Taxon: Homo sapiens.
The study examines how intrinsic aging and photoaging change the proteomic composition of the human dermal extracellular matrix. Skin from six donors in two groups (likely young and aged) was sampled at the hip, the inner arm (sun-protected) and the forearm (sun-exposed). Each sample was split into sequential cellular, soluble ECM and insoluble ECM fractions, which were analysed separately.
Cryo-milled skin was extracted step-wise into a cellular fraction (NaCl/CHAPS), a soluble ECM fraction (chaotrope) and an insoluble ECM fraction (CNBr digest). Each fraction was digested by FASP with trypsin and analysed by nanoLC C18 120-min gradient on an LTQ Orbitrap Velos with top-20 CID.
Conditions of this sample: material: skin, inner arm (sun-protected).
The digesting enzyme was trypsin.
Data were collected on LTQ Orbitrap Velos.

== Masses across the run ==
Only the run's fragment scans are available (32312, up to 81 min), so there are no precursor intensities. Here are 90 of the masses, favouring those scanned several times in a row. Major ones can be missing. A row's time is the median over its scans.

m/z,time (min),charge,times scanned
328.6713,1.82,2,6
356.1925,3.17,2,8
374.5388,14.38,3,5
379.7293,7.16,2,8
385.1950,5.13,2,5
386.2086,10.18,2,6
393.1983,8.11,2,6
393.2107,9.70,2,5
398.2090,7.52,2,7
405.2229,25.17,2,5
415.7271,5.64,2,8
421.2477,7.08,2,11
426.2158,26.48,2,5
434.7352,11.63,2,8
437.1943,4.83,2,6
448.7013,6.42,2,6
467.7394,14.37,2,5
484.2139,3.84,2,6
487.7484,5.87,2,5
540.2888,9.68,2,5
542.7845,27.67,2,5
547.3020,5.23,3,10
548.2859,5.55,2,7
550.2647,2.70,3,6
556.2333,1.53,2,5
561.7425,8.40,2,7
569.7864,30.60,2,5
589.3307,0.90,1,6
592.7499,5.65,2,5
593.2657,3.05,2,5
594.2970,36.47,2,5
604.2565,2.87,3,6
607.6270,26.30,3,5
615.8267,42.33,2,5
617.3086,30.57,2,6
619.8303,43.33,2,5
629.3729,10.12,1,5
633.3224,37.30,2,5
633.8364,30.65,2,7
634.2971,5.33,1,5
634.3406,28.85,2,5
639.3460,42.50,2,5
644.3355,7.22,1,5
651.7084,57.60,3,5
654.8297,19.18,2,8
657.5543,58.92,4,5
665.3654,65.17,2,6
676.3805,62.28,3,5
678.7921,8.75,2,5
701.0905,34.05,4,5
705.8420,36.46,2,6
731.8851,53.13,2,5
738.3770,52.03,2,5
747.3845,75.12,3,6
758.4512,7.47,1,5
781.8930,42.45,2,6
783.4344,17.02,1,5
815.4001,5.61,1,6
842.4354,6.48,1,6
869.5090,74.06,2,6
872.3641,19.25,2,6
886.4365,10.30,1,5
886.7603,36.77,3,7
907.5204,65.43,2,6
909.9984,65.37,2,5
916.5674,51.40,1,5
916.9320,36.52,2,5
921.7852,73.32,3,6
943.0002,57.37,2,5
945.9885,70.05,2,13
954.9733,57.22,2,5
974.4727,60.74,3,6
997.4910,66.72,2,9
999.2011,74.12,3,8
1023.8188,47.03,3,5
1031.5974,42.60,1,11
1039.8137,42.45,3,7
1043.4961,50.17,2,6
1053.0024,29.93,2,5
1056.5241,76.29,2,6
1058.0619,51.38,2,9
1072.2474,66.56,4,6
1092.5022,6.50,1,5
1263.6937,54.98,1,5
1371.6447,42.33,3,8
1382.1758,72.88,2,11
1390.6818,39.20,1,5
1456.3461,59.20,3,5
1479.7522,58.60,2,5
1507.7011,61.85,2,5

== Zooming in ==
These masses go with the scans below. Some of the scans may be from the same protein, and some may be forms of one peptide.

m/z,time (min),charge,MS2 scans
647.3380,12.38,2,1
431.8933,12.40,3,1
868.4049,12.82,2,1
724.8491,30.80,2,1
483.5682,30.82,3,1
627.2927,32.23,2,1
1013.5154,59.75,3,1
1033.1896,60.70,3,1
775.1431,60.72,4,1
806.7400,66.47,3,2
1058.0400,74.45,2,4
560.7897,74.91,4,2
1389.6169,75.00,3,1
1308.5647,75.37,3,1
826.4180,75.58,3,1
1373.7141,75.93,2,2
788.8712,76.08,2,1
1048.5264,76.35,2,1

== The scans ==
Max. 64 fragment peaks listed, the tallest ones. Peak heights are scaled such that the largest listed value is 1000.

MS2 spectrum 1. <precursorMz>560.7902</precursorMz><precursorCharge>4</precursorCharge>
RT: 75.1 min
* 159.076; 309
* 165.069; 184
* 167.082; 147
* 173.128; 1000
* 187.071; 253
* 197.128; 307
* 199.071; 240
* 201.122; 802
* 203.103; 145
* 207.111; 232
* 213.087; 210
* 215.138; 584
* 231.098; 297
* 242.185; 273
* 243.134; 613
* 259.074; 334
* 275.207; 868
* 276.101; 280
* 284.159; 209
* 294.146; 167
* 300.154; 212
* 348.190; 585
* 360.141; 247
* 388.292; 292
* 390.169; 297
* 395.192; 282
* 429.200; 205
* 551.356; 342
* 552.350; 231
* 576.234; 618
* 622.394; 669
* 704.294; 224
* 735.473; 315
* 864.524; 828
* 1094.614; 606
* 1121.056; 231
Assignments: 275.207 = y2+ +KK; 388.292 = y3+ +L; 551.356 = y4+ +Y; 622.394 = y5+ +A; 735.473 = y6+ +L; 864.524 = y7+ +E; 1094.614 = y9+ +TE; 187.071 = b2+ +AD; 300.154 = b3+ +L; 429.200 = b4+ +E; 576.234 = b5+ +M(ox); 704.294 = b6+ +Q; 159.076 = a2+; 173.128 = internal SL-CO; 197.128 = internal LT-H2O; 201.122 = internal SL; 203.103 = internal TE-CO; 213.087 = internal TE-H2O; 215.138 = internal LT; 231.098 = internal TE; 242.185 = internal LK; 243.134 = internal LE; 276.101 = internal M(ox)Q; 348.190 = internal LAY; 360.141 = internal TEE; 390.169 = internal LEM(ox)
Rank 1: ADLEM(ox)QIESLTEELAYLKK (99%)

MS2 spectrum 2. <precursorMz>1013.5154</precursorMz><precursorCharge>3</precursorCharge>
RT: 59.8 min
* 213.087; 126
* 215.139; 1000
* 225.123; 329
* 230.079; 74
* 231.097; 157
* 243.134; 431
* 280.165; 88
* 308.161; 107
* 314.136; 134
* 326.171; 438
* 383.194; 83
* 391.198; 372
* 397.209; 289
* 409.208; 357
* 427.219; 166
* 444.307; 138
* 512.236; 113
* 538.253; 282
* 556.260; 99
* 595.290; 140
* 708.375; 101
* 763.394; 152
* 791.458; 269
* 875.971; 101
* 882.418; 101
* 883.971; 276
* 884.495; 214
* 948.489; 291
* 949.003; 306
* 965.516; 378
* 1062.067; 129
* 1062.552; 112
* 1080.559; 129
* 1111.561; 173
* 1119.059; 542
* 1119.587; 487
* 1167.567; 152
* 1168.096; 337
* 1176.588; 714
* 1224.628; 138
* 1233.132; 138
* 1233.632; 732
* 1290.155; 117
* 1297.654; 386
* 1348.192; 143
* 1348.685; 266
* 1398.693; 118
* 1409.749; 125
Assignments: 444.307 = y3+ +LRR; 763.394 = y12++; 883.971 = y14++ +QI; 948.489 = y15++ +E; 1062.067 = y17++ +NI; 1119.059 = y18++ +N; 1176.588 = y19++ +D; 1233.132 = y20++ +I; 1297.654 = y21++ +E; 1348.192 = y22++ +T; 1398.693 = y23++ +T; 243.134 = b2+ +EL; 1167.567 = y19-H2O++; 1168.096 = y19-NH3++; 1224.628 = y20-NH3++; 225.123 = b2-H2O+; 326.171 = b3-H2O+; 427.219 = b4-H2O+; 556.260 = b5-H2O+; 215.139 = a2+; 213.087 = internal TE-H2O; 230.079 = internal DN; 231.097 = internal TE; 1348.685 = y22++ M+1
Rank 1: ELTTEIDNNIEQISSYK(cam)SEITELRR (35%)

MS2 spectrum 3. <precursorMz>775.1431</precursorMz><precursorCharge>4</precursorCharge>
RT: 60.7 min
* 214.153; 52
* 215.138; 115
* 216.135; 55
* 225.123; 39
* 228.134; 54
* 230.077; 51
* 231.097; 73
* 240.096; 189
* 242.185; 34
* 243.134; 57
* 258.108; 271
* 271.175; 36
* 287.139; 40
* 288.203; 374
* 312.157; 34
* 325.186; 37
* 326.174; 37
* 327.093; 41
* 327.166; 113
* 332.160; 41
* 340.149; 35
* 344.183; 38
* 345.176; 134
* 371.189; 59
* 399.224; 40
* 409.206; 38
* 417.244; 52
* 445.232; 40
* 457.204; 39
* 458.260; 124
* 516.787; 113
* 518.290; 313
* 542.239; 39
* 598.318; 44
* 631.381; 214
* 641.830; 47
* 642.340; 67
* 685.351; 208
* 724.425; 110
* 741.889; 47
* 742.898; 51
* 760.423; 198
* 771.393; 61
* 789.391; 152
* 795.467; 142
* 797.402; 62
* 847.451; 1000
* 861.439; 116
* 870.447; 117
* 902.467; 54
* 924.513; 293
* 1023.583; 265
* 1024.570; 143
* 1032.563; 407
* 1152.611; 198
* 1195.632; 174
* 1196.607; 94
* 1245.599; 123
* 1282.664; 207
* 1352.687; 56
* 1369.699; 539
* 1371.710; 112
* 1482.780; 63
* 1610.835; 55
Assignments: 288.203 = y2+ +LR; 417.244 = y3+ +E; 518.290 = y4+ +T; 631.381 = y5+ +I; 760.423 = y6+ +E; 847.451 = y7+ +S; 1032.563 = y8+ +K(cam); 516.787 = y8++; 1195.632 = y9+ +Y; 598.318 = y9++; 1282.664 = y10+ +S; 641.830 = y10++; 1369.699 = y11+ +S; 685.351 = y11++; 1482.780 = y12+ +I; 741.889 = y12++; 1610.835 = y13+ +Q; 870.447 = y14++ +E; 216.135 = b2+ +SK; 345.176 = b3+ +E; 458.260 = b4+ +L; 789.391 = b7+ +TTE; 902.467 = b8+ +I; 1245.599 = b11+ +DNN; 271.175 = y2-NH3+; 1352.687 = y11-NH3+; 797.402 = y13-NH3++; 861.439 = y14-H2O++; 327.166 = b3-H2O+; 642.340 = b6-H2O+; 771.393 = b7-H2O+; 215.138 = internal LT; 225.123 = internal EL-H2O; 228.134 = internal NI; 230.077 = internal DN; 231.097 = internal TE; 240.096 = internal EQ-H2O; 243.134 = internal EL; 258.108 = internal EQ; 344.183 = internal ELT; 371.189 = internal IEQ; 445.232 = internal ELTT; 457.204 = internal IDNN
Rank 1: SKELTTEIDNNIEQISSYK(cam)SEITELR (90%)

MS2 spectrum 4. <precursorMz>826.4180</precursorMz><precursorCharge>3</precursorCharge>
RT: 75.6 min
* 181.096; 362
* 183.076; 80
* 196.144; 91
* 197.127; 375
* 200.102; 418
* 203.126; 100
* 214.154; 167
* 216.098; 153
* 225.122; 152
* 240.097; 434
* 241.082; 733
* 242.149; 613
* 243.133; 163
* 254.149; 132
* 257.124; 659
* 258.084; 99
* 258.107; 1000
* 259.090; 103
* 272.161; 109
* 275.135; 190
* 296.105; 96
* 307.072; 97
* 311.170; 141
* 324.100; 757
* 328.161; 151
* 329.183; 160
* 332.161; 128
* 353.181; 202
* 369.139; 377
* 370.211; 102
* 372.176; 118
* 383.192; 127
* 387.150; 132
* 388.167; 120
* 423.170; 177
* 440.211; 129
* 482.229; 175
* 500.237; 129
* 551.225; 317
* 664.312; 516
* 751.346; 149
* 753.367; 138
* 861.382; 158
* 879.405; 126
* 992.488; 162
Assignments: 275.135 = y2+ +QQ; 324.100 = b2+ +YC(cam); 423.170 = b3+ +V; 551.225 = b4+ +Q; 664.312 = b5+ +L; 751.346 = b6+ +S; 879.405 = b7+ +Q; 992.488 = b8+ +I; 257.124 = y2-H2O+; 258.107 = y2-NH3+; 370.211 = y3-H2O+; 296.105 = a2+; 254.149 = internal ISA-H2O; 272.161 = internal ISA; 311.170 = internal QLS-H2O; 328.161 = internal QAQ; 329.183 = internal QLS; 369.139 = internal EEQ-H2O; 372.176 = internal LEE; 387.150 = internal EEQ; 388.167 = internal C(cam)VQ; 500.237 = internal LEEQ
Rank 1: YC(cam)VQLSQIQAQISALEEQLQQ (90%)

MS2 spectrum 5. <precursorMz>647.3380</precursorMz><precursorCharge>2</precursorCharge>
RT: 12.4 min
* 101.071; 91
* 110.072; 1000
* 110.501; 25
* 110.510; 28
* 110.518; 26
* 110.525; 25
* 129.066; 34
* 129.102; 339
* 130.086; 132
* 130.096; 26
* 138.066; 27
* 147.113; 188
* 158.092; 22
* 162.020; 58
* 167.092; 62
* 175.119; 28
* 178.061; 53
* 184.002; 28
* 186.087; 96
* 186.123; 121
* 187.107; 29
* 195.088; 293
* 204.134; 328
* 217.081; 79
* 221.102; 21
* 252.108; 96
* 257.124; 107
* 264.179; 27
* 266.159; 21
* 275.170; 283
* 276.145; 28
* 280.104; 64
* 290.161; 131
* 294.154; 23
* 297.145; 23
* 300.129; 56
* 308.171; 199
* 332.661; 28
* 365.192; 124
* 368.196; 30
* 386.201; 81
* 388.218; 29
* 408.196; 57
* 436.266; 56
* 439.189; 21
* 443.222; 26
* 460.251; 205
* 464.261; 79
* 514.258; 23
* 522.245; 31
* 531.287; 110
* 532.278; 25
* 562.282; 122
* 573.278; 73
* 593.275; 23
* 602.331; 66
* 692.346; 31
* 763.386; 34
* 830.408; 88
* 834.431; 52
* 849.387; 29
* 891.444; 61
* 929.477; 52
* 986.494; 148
Assignments: 147.113 = y1+ +K; 204.134 = y2+ +G; 275.170 = y3+ +A; 460.251 = y5+ +GQ; 531.287 = y6+ +A; 602.331 = y7+ +A; 830.408 = y9+ +NN; 929.477 = y10+ +V; 986.494 = y11+ +G; 562.282 = y12++ +H; 308.171 = b3+ +LGH; 365.192 = b4+ +G; 464.261 = b5+ +V; 692.346 = b7+ +NN; 763.386 = b8+ +A; 891.444 = b10+ +AG; 129.102 = y1-H2O+; 130.086 = y1-NH3+; 186.123 = y2-H2O+; 187.107 = y2-NH3+; 386.201 = y4-NH3+; 443.222 = y5-NH3+; 514.258 = y6-NH3+; 290.161 = b3-H2O+; 436.266 = a5+; 129.066 = internal AG; 158.092 = internal NA-CO; 167.092 = internal GH-CO; 186.087 = internal NA; 195.088 = internal GH; 252.108 = internal GHG; 257.124 = internal NAA; 294.154 = internal HGV; 300.129 = internal NNA; 408.196 = internal HGVN; 101.071 = Q immonium; 110.072 = H immonium
Rank 1: LGHGVNNAAGQAGK (99%)

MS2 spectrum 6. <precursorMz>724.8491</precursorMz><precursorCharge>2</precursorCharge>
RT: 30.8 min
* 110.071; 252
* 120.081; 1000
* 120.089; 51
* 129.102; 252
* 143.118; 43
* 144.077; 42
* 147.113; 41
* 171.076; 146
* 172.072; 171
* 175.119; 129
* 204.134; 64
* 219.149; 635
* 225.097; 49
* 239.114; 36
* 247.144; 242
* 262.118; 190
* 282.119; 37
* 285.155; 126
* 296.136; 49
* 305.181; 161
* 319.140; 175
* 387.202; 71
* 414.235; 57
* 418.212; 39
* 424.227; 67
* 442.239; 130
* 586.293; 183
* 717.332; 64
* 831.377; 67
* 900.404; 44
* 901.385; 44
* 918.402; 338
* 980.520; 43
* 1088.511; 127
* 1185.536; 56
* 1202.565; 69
Assignments: 147.113 = y1+ +K; 204.134 = y2+ +G; 305.181 = y3+ +T; 442.239 = y4+ +H; 586.293 = y6+ +GS; 717.332 = y7+ +M; 831.377 = y8+ +N; 918.402 = y9+ +S; 1088.511 = y11+ +GL; 1202.565 = y12+ +N; 247.144 = b2+ +VF; 418.212 = b4+ +NG; 129.102 = y1-H2O+; 424.227 = y4-H2O+; 900.404 = y9-H2O+; 901.385 = y9-NH3+; 1185.536 = y12-NH3+; 219.149 = a2+; 144.077 = internal NG-CO; 172.072 = internal NG; 225.097 = internal SH; 239.114 = internal HT; 262.118 = internal FN; 282.119 = internal GSH; 285.155 = internal NGL; 296.136 = internal HTG; 319.140 = internal FNG; 110.071 = H immonium; 120.081 = F immonium
Rank 1: VFNGLSNMGSHTGK (99%)

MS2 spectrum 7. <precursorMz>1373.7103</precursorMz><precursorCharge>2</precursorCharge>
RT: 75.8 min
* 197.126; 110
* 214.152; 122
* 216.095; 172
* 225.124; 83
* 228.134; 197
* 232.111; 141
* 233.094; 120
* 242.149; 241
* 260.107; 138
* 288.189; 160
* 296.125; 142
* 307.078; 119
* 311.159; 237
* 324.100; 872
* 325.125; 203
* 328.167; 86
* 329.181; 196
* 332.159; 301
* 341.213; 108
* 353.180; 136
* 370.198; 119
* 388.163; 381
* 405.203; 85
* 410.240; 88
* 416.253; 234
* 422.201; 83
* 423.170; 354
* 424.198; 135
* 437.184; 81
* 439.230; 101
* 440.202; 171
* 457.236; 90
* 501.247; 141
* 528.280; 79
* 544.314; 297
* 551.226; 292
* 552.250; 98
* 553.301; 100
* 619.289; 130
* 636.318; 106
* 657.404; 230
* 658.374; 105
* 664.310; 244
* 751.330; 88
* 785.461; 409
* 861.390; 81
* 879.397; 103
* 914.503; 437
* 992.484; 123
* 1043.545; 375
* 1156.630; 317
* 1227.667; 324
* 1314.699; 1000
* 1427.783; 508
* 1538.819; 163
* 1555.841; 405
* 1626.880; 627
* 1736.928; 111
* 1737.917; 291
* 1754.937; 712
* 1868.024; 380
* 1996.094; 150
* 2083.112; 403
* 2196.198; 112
Relative to scan 4, the neutral mass is about 269.17 Da heavier. Recurring here: that scan's b2+, b3+, b4+, b5+, b7+ and b8+. Moved by the same mass: that scan's y2+ to 544.314 (y4+ here).
Assignments: 544.314 = y4+; 657.404 = y5+ +L; 785.461 = y6+ +Q; 914.503 = y7+ +E; 1043.545 = y8+ +E; 1156.630 = y9+ +L; 1227.667 = y10+ +A; 1314.699 = y11+ +S; 1427.783 = y12+ +I; 1555.841 = y13+ +Q; 1626.880 = y14+ +A; 1754.937 = y15+ +Q; 1868.024 = y16+ +I; 1996.094 = y17+ +Q; 2083.112 = y18+ +S; 2196.198 = y19+ +L; 324.100 = b2+ +YC(cam); 423.170 = b3+ +V; 551.226 = b4+ +Q; 664.310 = b5+ +L; 879.397 = b7+ +SQ; 992.484 = b8+ +I; 1538.819 = y13-NH3+; 1736.928 = y15-H2O+; 1737.917 = y15-NH3+; 861.390 = b7-H2O+; 636.318 = a5+; 228.134 = internal VQ; 232.111 = internal C(cam)V-CO; 242.149 = internal QL; 260.107 = internal C(cam)V; 329.181 = internal QLS; 388.163 = internal C(cam)VQ; 501.247 = internal C(cam)VQL
Rank 1: YC(cam)VQLSQIQAQISALEEQLQQIR (99%)

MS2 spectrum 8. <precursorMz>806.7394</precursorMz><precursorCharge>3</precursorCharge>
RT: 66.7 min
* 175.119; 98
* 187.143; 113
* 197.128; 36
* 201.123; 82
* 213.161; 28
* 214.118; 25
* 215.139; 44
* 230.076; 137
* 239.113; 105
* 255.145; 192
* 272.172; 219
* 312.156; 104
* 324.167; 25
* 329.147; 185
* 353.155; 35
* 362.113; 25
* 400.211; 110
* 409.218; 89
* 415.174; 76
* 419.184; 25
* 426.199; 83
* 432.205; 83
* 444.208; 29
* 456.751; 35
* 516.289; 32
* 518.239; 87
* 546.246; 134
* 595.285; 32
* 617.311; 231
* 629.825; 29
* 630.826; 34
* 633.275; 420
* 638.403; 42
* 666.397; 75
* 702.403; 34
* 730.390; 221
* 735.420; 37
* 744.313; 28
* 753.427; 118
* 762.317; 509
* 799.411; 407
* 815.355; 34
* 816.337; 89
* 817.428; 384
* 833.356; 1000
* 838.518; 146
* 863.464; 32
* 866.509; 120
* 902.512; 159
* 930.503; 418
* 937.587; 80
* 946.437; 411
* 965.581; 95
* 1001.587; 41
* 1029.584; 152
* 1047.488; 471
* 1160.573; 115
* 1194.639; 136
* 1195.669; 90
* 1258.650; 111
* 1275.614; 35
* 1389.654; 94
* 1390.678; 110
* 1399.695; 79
Assignments: 175.119 = y1+ +R; 272.172 = y2+ +P; 432.205 = y3+ +C(cam); 546.246 = y4+ +N; 633.275 = y5+ +S; 762.317 = y6+ +E; 833.356 = y7+ +A; 946.437 = y8+ +I; 1047.488 = y9+ +T; 1160.573 = y10+ +L; 1275.614 = y11+ +D; 1389.654 = y12+ +N; 518.239 = b4+; 617.311 = b5+ +V; 730.390 = b6+ +L; 817.428 = b7+ +S; 409.218 = b7++; 930.503 = b8+ +I; 1029.584 = b9+ +V; 1258.650 = b11+ +ND; 629.825 = b11++; 255.145 = y2-NH3+; 415.174 = y3-NH3+; 744.313 = y6-H2O+; 815.355 = y7-H2O+; 816.337 = y7-NH3+; 666.397 = b6-CH4SO+; 753.427 = b7-CH4SO+; 799.411 = b7-H2O+; 400.211 = b7-H2O++; 866.509 = b8-CH4SO+; 456.751 = b8-H2O++; 965.581 = b9-CH4SO+; 902.512 = a8+; 1001.587 = a9+; 187.143 = internal LT-CO; 197.128 = internal LT-H2O; 201.123 = internal LS; 213.161 = internal VL; 214.118 = internal VN; 215.139 = internal LT; 230.076 = internal ND; 329.147 = internal VND; 362.113 = internal SNC(cam); 444.208 = internal NDLT
Rank 1: M(ox)RDVVLSIVNDLTIAESNC(cam)PR (99%)

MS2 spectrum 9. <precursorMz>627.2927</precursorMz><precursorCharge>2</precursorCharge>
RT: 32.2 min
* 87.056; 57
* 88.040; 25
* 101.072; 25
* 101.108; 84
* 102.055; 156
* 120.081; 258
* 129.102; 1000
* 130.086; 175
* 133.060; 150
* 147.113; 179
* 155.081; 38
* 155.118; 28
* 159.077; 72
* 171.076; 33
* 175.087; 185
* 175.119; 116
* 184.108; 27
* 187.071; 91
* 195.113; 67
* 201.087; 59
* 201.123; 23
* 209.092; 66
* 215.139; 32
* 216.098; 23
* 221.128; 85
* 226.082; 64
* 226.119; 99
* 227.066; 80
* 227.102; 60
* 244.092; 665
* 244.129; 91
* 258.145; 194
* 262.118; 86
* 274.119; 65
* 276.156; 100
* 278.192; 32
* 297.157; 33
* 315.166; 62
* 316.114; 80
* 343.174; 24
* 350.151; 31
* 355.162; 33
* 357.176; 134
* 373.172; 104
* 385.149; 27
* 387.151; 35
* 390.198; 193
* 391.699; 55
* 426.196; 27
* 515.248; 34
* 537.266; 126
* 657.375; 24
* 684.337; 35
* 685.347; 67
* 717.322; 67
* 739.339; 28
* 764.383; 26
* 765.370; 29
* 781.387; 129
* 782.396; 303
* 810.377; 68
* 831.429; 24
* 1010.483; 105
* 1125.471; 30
Assignments: 147.113 = y1+ +K; 276.156 = y2+ +E; 390.198 = y3+ +N; 537.266 = y4+ +F; 739.339 = y5+ +W(ox); 810.377 = y6+ +A; 244.129 = b2+ +KD; 315.166 = b3+ +A; 515.248 = b5+ +EA; 717.322 = b6+ +W(ox); 129.102 = y1-H2O+; 130.086 = y1-NH3+; 258.145 = y2-H2O+; 373.172 = y3-NH3+; 226.119 = b2-H2O+; 227.102 = b2-NH3+; 297.157 = b3-H2O+; 426.196 = b4-H2O+; 101.108 = a1+; 316.114 = internal DAE; 387.151 = internal DAEA; 87.056 = N immonium; 88.040 = D immonium; 102.055 = E immonium; 120.081 = F immonium
Rank 1: KDAEAW(ox)FNEK (90%)

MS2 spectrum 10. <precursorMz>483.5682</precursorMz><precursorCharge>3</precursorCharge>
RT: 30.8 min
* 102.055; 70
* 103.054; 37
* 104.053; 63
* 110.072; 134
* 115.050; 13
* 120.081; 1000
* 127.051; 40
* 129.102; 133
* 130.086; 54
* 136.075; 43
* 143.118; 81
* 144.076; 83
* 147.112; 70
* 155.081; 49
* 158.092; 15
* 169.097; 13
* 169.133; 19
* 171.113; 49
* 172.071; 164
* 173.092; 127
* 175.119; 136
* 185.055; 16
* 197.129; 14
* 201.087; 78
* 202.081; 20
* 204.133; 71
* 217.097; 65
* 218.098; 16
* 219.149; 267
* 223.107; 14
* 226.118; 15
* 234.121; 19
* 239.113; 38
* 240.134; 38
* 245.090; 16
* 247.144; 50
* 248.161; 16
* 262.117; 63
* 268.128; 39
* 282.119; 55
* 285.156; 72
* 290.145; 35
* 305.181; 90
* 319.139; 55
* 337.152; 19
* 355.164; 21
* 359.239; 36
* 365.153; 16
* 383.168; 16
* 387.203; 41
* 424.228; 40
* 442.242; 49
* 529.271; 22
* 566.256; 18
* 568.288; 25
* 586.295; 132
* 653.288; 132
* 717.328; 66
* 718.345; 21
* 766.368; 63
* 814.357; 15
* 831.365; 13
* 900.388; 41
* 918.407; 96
The same neutral mass as scan 6, in a different charge state and at about the same time. Shared peaks include scan 6's y1+, y2+, y3+, y4+, y6+, y7+, y8+ and y9+.
Assignments: 147.112 = y1+ +K; 204.133 = y2+ +G; 305.181 = y3+ +T; 442.242 = y4+ +H; 529.271 = y5+ +S; 586.295 = y6+ +G; 717.328 = y7+ +M; 831.365 = y8+ +N; 918.407 = y9+ +S; 247.144 = b2+ +VF; 129.102 = y1-H2O+; 130.086 = y1-NH3+; 424.228 = y4-H2O+; 568.288 = y6-H2O+; 814.357 = y8-NH3+; 900.388 = y9-H2O+; 219.149 = a2+; 143.118 = internal GL-CO; 144.076 = internal NG-CO; 171.113 = internal GL; 172.071 = internal NG; 202.081 = internal SN; 234.121 = internal FN-CO; 239.113 = internal HT; 262.117 = internal FN; 282.119 = internal GSH; 285.156 = internal NGL; 319.139 = internal FNG; 383.168 = internal GSHT; 104.053 = M immonium; 110.072 = H immonium; 120.081 = F immonium
Rank 1: VFNGLSNMGSHTGK (99%)

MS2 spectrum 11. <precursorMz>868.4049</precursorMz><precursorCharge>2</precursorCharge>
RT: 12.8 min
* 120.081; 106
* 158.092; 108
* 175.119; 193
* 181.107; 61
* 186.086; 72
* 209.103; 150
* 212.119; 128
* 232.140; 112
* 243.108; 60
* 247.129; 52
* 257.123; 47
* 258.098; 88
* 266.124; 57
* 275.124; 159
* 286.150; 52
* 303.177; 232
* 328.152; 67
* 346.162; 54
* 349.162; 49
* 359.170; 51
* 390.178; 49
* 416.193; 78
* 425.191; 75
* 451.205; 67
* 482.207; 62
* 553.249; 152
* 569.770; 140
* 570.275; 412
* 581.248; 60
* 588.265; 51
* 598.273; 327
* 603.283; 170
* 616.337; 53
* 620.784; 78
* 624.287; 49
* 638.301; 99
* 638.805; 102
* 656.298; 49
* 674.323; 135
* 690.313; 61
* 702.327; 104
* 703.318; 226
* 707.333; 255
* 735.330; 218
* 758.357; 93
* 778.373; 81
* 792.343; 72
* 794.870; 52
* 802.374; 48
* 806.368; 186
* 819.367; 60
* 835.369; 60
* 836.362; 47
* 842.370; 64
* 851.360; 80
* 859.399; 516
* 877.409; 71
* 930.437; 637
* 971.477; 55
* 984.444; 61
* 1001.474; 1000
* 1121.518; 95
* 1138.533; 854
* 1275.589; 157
Assignments: 175.119 = y1+ +R; 232.140 = y2+ +G; 303.177 = y3+ +A; 603.283 = y6+ +GNE; 674.323 = y7+ +A; 802.374 = y8+ +Q; 859.399 = y9+ +G; 930.437 = y10+ +A; 1001.474 = y11+ +A; 1138.533 = y12+ +H; 569.770 = y12++; 1275.589 = y13+ +H; 638.301 = y13++; 702.327 = y15++ +GA; 794.870 = y17++ +GQ; 390.178 = b4+; 598.273 = b6+ +AH; 735.330 = b7+ +H; 806.368 = b8+ +A; 877.409 = b9+ +A; 158.092 = y1-NH3+; 286.150 = y3-NH3+; 842.370 = y9-NH3+; 984.444 = y11-NH3+; 581.248 = b6-NH3+; 570.275 = a6+; 707.333 = a7+; 778.373 = a8+; 181.107 = internal AH-CO; 186.086 = internal GQ; 209.103 = internal AH; 243.108 = internal GQG; 247.129 = internal HH-CO; 257.123 = internal QGA; 266.124 = internal GAH; 275.124 = internal HH; 346.162 = internal AHH; 120.081 = F immonium; 638.805 = y13++ M+1
Rank 1: FGQGAHHAAGQAGNEAGR (99%)

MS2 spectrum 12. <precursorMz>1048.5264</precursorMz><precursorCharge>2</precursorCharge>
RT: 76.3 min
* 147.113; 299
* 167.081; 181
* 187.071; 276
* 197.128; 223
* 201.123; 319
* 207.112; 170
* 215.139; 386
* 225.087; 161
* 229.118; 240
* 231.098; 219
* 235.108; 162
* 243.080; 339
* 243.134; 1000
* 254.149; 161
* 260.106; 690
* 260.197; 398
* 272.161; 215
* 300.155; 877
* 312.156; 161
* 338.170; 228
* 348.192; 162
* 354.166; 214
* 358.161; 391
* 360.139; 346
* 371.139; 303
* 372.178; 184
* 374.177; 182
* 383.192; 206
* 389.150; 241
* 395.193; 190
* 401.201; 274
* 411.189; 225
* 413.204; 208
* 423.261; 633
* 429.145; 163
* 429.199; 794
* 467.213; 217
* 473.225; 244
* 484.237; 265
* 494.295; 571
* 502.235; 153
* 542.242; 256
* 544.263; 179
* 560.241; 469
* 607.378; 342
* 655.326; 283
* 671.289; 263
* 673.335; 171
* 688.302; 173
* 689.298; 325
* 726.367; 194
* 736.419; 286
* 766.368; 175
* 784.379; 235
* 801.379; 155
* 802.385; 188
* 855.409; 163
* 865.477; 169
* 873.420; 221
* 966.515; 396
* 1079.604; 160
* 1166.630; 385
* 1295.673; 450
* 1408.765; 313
Compared with scan 1, this peptide measures about 144.09 Da lighter. The peaks in common include scan 1's b2+, b3+ and b4+.
Assignments: 147.113 = y1+ +K; 260.197 = y2+ +L; 423.261 = y3+ +Y; 494.295 = y4+ +A; 607.378 = y5+ +L; 736.419 = y6+ +E; 865.477 = y7+ +E; 966.515 = y8+ +T; 1079.604 = y9+ +L; 1166.630 = y10+ +S; 1295.673 = y11+ +E; 1408.765 = y12+ +I; 187.071 = b2+ +AD; 300.155 = b3+ +L; 429.199 = b4+ +E; 560.241 = b5+ +M; 688.302 = b6+ +Q; 801.379 = b7+ +I; 411.189 = b4-H2O+; 272.161 = a3+; 401.201 = a4+; 197.128 = internal LT-H2O; 201.123 = internal SL; 207.112 = internal AY-CO; 215.139 = internal LT; 229.118 = internal DL; 231.098 = internal TE; 235.108 = internal AY; 243.134 = internal LE; 260.106 = internal MQ; 348.192 = internal LAY; 354.166 = internal EEL-H2O; 358.161 = internal DLE; 360.139 = internal TEE; 371.139 = internal EMQ-H2O; 372.178 = internal EEL; 374.177 = internal LEM; 389.150 = internal EMQ; 473.225 = internal LTEE; 502.235 = internal LEMQ
Rank 1: ADLEMQIESLTEELAYLK (99%)

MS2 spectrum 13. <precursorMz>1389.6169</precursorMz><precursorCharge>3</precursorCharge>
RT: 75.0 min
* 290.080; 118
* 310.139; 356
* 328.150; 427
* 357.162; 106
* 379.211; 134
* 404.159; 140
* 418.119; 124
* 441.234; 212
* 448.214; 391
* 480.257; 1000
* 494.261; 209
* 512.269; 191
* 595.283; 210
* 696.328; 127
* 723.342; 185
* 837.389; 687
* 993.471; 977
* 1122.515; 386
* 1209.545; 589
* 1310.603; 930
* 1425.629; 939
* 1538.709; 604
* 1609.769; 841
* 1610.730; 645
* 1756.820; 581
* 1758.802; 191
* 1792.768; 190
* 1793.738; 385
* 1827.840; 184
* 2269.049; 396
Assignments: 379.211 = y3+ +FGR; 480.257 = y4+ +T; 595.283 = y5+ +D; 723.342 = y6+ +Q; 837.389 = y7+ +N; 993.471 = y9+ +GV; 1122.515 = y10+ +E; 1209.545 = y11+ +S; 1310.603 = y12+ +T; 1425.629 = y13+ +D; 1538.709 = y14+ +L; 1609.769 = y15+ +A; 1756.820 = y16+ +F; 1827.840 = y17+ +A; 404.159 = b3+ +DKC(cam); 290.080 = internal EC(cam); 357.162 = internal C(cam)PV; 418.119 = internal C(cam)PC(cam)
Rank 1: DKC(cam)PC(cam)C(cam)YGPLEC(cam)PVFP(ox)TELAFALDTSEGVNQDTFGR (10%) or DKC(cam)PC(cam)C(cam)YGP(ox)LEC(cam)PVFPTELAFALDTSEGVNQDTFGR (10%) or DKC(cam)PC(cam)C(cam)YGPLEC(cam)P(ox)VFPTELAFALDTSEGVNQDTFGR (10%) or DKC(cam)P(ox)C(cam)C(cam)YGPLEC(cam)PVFPTELAFALDTSEGVNQDTFGR (10%)
The fragments leave the site open.

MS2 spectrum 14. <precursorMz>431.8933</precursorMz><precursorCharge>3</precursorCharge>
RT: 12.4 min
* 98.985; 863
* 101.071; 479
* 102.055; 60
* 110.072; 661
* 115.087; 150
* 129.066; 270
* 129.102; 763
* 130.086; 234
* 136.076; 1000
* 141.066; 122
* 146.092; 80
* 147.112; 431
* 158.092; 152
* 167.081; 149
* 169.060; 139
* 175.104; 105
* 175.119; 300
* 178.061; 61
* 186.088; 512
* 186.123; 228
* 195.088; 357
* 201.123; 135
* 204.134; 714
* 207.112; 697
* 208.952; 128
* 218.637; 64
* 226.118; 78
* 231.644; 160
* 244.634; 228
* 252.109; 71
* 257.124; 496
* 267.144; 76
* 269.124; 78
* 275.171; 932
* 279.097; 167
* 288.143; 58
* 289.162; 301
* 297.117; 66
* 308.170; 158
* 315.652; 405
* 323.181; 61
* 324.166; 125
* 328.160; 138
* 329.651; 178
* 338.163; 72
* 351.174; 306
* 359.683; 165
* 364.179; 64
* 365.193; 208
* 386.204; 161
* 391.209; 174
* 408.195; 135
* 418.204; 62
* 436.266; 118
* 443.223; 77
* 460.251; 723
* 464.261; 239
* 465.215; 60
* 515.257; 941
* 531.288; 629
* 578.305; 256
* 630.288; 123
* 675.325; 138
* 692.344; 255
Same neutral mass as scan 5, in a different charge state and at about the same time. Recurring here: scan 5's b4+, b5+, b7+, y1+, y2+, y3+, y5+ and y6+.
Assignments: 147.112 = y1+ +K; 204.134 = y2+ +G; 275.171 = y3+ +A; 460.251 = y5+ +GQ; 531.288 = y6+ +A; 308.170 = b3+ +LGH; 365.193 = b4+ +G; 464.261 = b5+ +V; 578.305 = b6+ +N; 692.344 = b7+ +N; 129.102 = y1-H2O+; 130.086 = y1-NH3+; 186.123 = y2-H2O+; 386.204 = y4-NH3+; 443.223 = y5-NH3+; 675.325 = b7-NH3+; 338.163 = b7-NH3++; 436.266 = a5+; 252.109 = internal GHG; 257.124 = internal NAA; 328.160 = internal VNN; 351.174 = internal GHGV; 408.195 = internal HGVN; 101.071 = Q immonium; 110.072 = H immonium
Rank 1: LGHGVNNAAGQAGK (99%)

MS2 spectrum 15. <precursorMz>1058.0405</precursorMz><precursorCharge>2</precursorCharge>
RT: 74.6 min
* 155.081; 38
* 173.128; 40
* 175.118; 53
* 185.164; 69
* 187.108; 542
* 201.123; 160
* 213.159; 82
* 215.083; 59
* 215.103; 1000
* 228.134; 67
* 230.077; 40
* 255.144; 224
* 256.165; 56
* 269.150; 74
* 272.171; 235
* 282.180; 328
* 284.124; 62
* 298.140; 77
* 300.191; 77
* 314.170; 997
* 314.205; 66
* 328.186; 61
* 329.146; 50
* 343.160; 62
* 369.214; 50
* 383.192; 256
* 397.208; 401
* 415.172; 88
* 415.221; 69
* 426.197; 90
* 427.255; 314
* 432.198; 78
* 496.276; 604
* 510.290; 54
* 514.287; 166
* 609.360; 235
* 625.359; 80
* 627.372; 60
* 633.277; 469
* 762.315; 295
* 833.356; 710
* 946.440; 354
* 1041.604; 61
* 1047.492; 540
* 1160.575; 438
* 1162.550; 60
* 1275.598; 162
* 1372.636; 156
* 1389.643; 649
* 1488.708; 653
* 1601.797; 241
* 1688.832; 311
Relative to scan 8, this peptide measures about 303.13 Da lighter. Shared peaks include that scan's y5+, y6+, y7+, y8+, y9+, y10+, y11+ and y12+. Moved by the same mass: scan 8's b4+ to 215.103 (b2+ here), b6+ to 427.255 (b4+ here), b7+ to 514.287 (b5+ here), b8+ to 627.372 (b6+ here).
Assignments: 175.118 = y1+ +R; 272.171 = y2+ +P; 432.198 = y3+ +C(cam); 633.277 = y5+ +SN; 762.315 = y6+ +E; 833.356 = y7+ +A; 946.440 = y8+ +I; 1047.492 = y9+ +T; 1160.575 = y10+ +L; 1275.598 = y11+ +D; 1389.643 = y12+ +N; 1488.708 = y13+ +V; 1601.797 = y14+ +I; 1688.832 = y15+ +S; 215.103 = b2+ +DV; 314.170 = b3+ +V; 427.255 = b4+ +L; 514.287 = b5+ +S; 627.372 = b6+ +I; 255.144 = y2-NH3+; 415.172 = y3-NH3+; 496.276 = b5-H2O+; 609.360 = b6-H2O+; 187.108 = a2+; 173.128 = internal LS-CO; 185.164 = internal VL-CO; 201.123 = internal LS; 213.159 = internal VL; 230.077 = internal ND; 282.180 = internal VLS-H2O; 300.191 = internal VLS; 314.205 = internal LSI; 329.146 = internal VND; 343.160 = internal NDL; 415.221 = internal TIAE
Rank 1: DVVLSIVNDLTIAESNC(cam)PR (99%)

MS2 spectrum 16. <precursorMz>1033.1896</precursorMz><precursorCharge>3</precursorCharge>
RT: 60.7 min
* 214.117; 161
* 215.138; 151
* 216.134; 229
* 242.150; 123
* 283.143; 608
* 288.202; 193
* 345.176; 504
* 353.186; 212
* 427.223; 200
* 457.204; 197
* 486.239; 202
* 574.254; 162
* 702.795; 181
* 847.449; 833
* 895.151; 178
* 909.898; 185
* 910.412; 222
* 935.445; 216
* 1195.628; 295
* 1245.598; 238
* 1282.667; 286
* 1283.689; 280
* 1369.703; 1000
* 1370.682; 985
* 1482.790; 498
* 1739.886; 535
Assignments: 288.202 = y2+ +LR; 847.449 = y7+; 1195.628 = y9+ +YK(cam); 1282.667 = y10+ +S; 1369.703 = y11+ +S; 1482.790 = y12+ +I; 1739.886 = y14+ +EQ; 216.134 = b2+ +SK; 345.176 = b3+ +E; 1245.598 = b11+; 215.138 = internal LT; 242.150 = internal QI; 457.204 = internal IDNN
Rank 1: SKELTTEIDNNIEQISSYK(cam)SEITELR (40%)

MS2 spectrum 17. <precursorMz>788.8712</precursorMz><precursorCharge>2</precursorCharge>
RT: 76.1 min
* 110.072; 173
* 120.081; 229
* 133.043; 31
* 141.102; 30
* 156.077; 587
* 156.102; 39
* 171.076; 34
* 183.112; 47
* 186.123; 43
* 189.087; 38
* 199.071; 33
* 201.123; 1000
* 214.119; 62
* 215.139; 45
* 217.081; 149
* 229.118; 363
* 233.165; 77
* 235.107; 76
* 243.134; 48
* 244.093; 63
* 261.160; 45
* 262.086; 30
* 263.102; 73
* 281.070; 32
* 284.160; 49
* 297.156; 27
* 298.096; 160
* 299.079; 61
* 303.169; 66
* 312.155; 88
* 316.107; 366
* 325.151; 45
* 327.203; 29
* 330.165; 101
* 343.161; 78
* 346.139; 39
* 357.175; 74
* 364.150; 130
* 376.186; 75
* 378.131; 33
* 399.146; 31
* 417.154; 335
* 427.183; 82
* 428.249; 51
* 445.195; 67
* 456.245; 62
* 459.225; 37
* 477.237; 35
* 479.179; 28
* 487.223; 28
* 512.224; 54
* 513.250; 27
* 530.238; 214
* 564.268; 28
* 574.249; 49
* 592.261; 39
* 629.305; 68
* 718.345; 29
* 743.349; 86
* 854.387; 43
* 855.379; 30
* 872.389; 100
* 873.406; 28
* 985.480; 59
Assignments: 156.077 = y1+ +H; 316.107 = y2+ +C(cam); 417.154 = y3+ +T; 530.238 = y4+ +L; 629.305 = y5+ +V; 743.349 = y6+ +N; 872.389 = y7+ +E; 985.480 = y8+ +L; 229.118 = b2+ +DL; 330.165 = b3+ +T; 445.195 = b4+ +D; 592.261 = b5+ +F; 298.096 = y2-H2O+; 399.146 = y3-H2O+; 512.224 = y4-H2O+; 854.387 = y7-H2O+; 312.155 = b3-H2O+; 427.183 = b4-H2O+; 574.249 = b5-H2O+; 201.123 = a2+; 564.268 = a5+; 186.123 = internal NV-CO; 189.087 = internal TD-CO; 199.071 = internal TD-H2O; 214.119 = internal NV; 215.139 = internal LT; 217.081 = internal TD; 233.165 = internal FL-CO; 235.107 = internal DF-CO; 243.134 = internal LE; 244.093 = internal EN; 261.160 = internal FL; 262.086 = internal TC(cam); 263.102 = internal DF; 325.151 = internal ENV-H2O; 327.203 = internal NVL; 343.161 = internal ENV; 346.139 = internal TDF-H2O; 357.175 = internal LEN; 364.150 = internal TDF; 376.186 = internal DFL; 428.249 = internal NVLT; 456.245 = internal LENV; 477.237 = internal LTDF; 110.072 = H immonium; 120.081 = F immonium; 133.043 = C(cam) immonium
Rank 1: DLTDFLENVLTC(cam)H (99%)

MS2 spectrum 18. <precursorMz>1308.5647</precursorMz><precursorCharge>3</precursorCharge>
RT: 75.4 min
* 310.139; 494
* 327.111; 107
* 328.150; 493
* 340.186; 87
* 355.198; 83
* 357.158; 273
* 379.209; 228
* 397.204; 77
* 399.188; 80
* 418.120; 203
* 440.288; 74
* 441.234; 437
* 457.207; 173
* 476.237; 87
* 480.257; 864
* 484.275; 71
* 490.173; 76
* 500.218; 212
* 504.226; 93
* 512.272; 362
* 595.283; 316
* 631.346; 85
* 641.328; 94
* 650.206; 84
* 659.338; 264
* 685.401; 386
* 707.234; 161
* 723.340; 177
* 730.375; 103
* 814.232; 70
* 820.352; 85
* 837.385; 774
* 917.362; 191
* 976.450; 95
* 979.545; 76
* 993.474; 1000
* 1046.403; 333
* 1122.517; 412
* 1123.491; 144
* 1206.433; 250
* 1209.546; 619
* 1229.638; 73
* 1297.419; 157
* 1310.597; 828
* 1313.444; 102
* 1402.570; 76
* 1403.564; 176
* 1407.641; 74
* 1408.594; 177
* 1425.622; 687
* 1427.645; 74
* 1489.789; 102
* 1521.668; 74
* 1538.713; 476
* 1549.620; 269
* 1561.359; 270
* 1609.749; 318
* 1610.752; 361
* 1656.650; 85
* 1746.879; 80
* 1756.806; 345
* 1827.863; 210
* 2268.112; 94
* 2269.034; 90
Assignments: 379.209 = y3+ +FGR; 480.257 = y4+ +T; 595.283 = y5+ +D; 723.340 = y6+ +Q; 837.385 = y7+ +N; 993.474 = y9+ +GV; 1122.517 = y10+ +E; 1209.546 = y11+ +S; 1310.597 = y12+ +T; 1425.622 = y13+ +D; 1538.713 = y14+ +L; 1609.749 = y15+ +A; 1756.806 = y16+ +F; 1827.863 = y17+ +A; 814.232 = b6+; 1313.444 = b10+; 820.352 = y7-NH3+; 976.450 = y9-NH3+; 1408.594 = y13-NH3+; 1521.668 = y14-NH3+; 310.139 = internal PTE-H2O; 328.150 = internal PTE; 340.186 = internal PLE; 357.158 = internal C(cam)PV; 441.234 = internal PTEL; 457.207 = internal VNQD; 500.218 = internal PLEC(cam); 504.226 = internal C(cam)PVF; 512.272 = internal PTELA; 659.338 = internal PTELAF; 1610.752 = y15+ M+1
Rank 1: C(cam)P(ox)C(cam)C(cam)YGPLEC(cam)PVFPTELAFALDTSEGVNQDTFGR (30%) or C(cam)PC(cam)C(cam)YGP(ox)LEC(cam)PVFPTELAFALDTSEGVNQDTFGR (25%)
The fragments leave the site open.

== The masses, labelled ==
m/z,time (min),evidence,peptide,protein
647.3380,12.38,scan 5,LGHGVNNAAGQAGK,a variant or close relative of SBSN
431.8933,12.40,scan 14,LGHGVNNAAGQAGK,a variant or close relative of SBSN
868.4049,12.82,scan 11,FGQGAHHAAGQAGNEAGR,SBSN
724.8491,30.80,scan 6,VFNGLSNMGSHTGK,SBSN
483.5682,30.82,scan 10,VFNGLSNMGSHTGK,SBSN
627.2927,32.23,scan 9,KDAEAW(ox)FNEK,KRT10 (or a close relative)
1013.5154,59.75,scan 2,ELTTEIDNNIEQISSYK(cam)SEITELRR (only a guess),"KRT10 (or a close relative), if the peptide is right"
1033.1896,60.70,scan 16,SKELTTEIDNNIEQISSYK(cam)SEITELR (only a guess),"KRT10 (or a close relative), if the peptide is right"
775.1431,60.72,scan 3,SKELTTEIDNNIEQISSYK(cam)SEITELR,KRT10 (or a close relative)
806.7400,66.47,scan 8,M(ox)RDVVLSIVNDLTIAESNC(cam)PR,COL6A3
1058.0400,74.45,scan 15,DVVLSIVNDLTIAESNC(cam)PR,COL6A3
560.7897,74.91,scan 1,ADLEM(ox)QIESLTEELAYLKK,KRT10 (or a close relative)
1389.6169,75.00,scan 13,DKC(cam)PC(cam)C(cam)YGPLEC(cam)PVFP(ox)TELAFALDTSEGVNQDTFGR (only a guess),"COL6A3, if the peptide is right"
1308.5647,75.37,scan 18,C(cam)P(ox)C(cam)C(cam)YGPLEC(cam)PVFPTELAFALDTSEGVNQDTFGR (only a guess),"COL6A3, if the peptide is right"
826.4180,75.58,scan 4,YC(cam)VQLSQIQAQISALEEQLQQ,KRT10 (or a close relative)
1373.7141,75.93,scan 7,YC(cam)VQLSQIQAQISALEEQLQQIR,KRT10 (or a close relative)
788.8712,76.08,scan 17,DLTDFLENVLTC(cam)H,COL6A3
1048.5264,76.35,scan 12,ADLEMQIESLTEELAYLK,KRT10 (or a close relative)

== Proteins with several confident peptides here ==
- Scans 1, 3, 4, 7, 9 and 12: 6 peptides of Keratin, type I cytoskeletal 10 (KRT10, P13645). These scans cover residues 267-285, 334-369 and 400-422 of its 584 residues. 1 of the peptides could also come from a close relative. Scans 2 and 16 may belong here too.
- Scans 5, 6, 10, 11 and 14: 3 peptides of Suprabasin (SBSN, Q6UWP8) or of its close relatives.
- Scans 8, 15 and 17: 3 peptides of Collagen alpha-3(VI) chain (COL6A3, P12111). These scans cover residues 2421-2441 and 2573-2585 of its 3177 residues. Scans 13 and 18 may belong here too.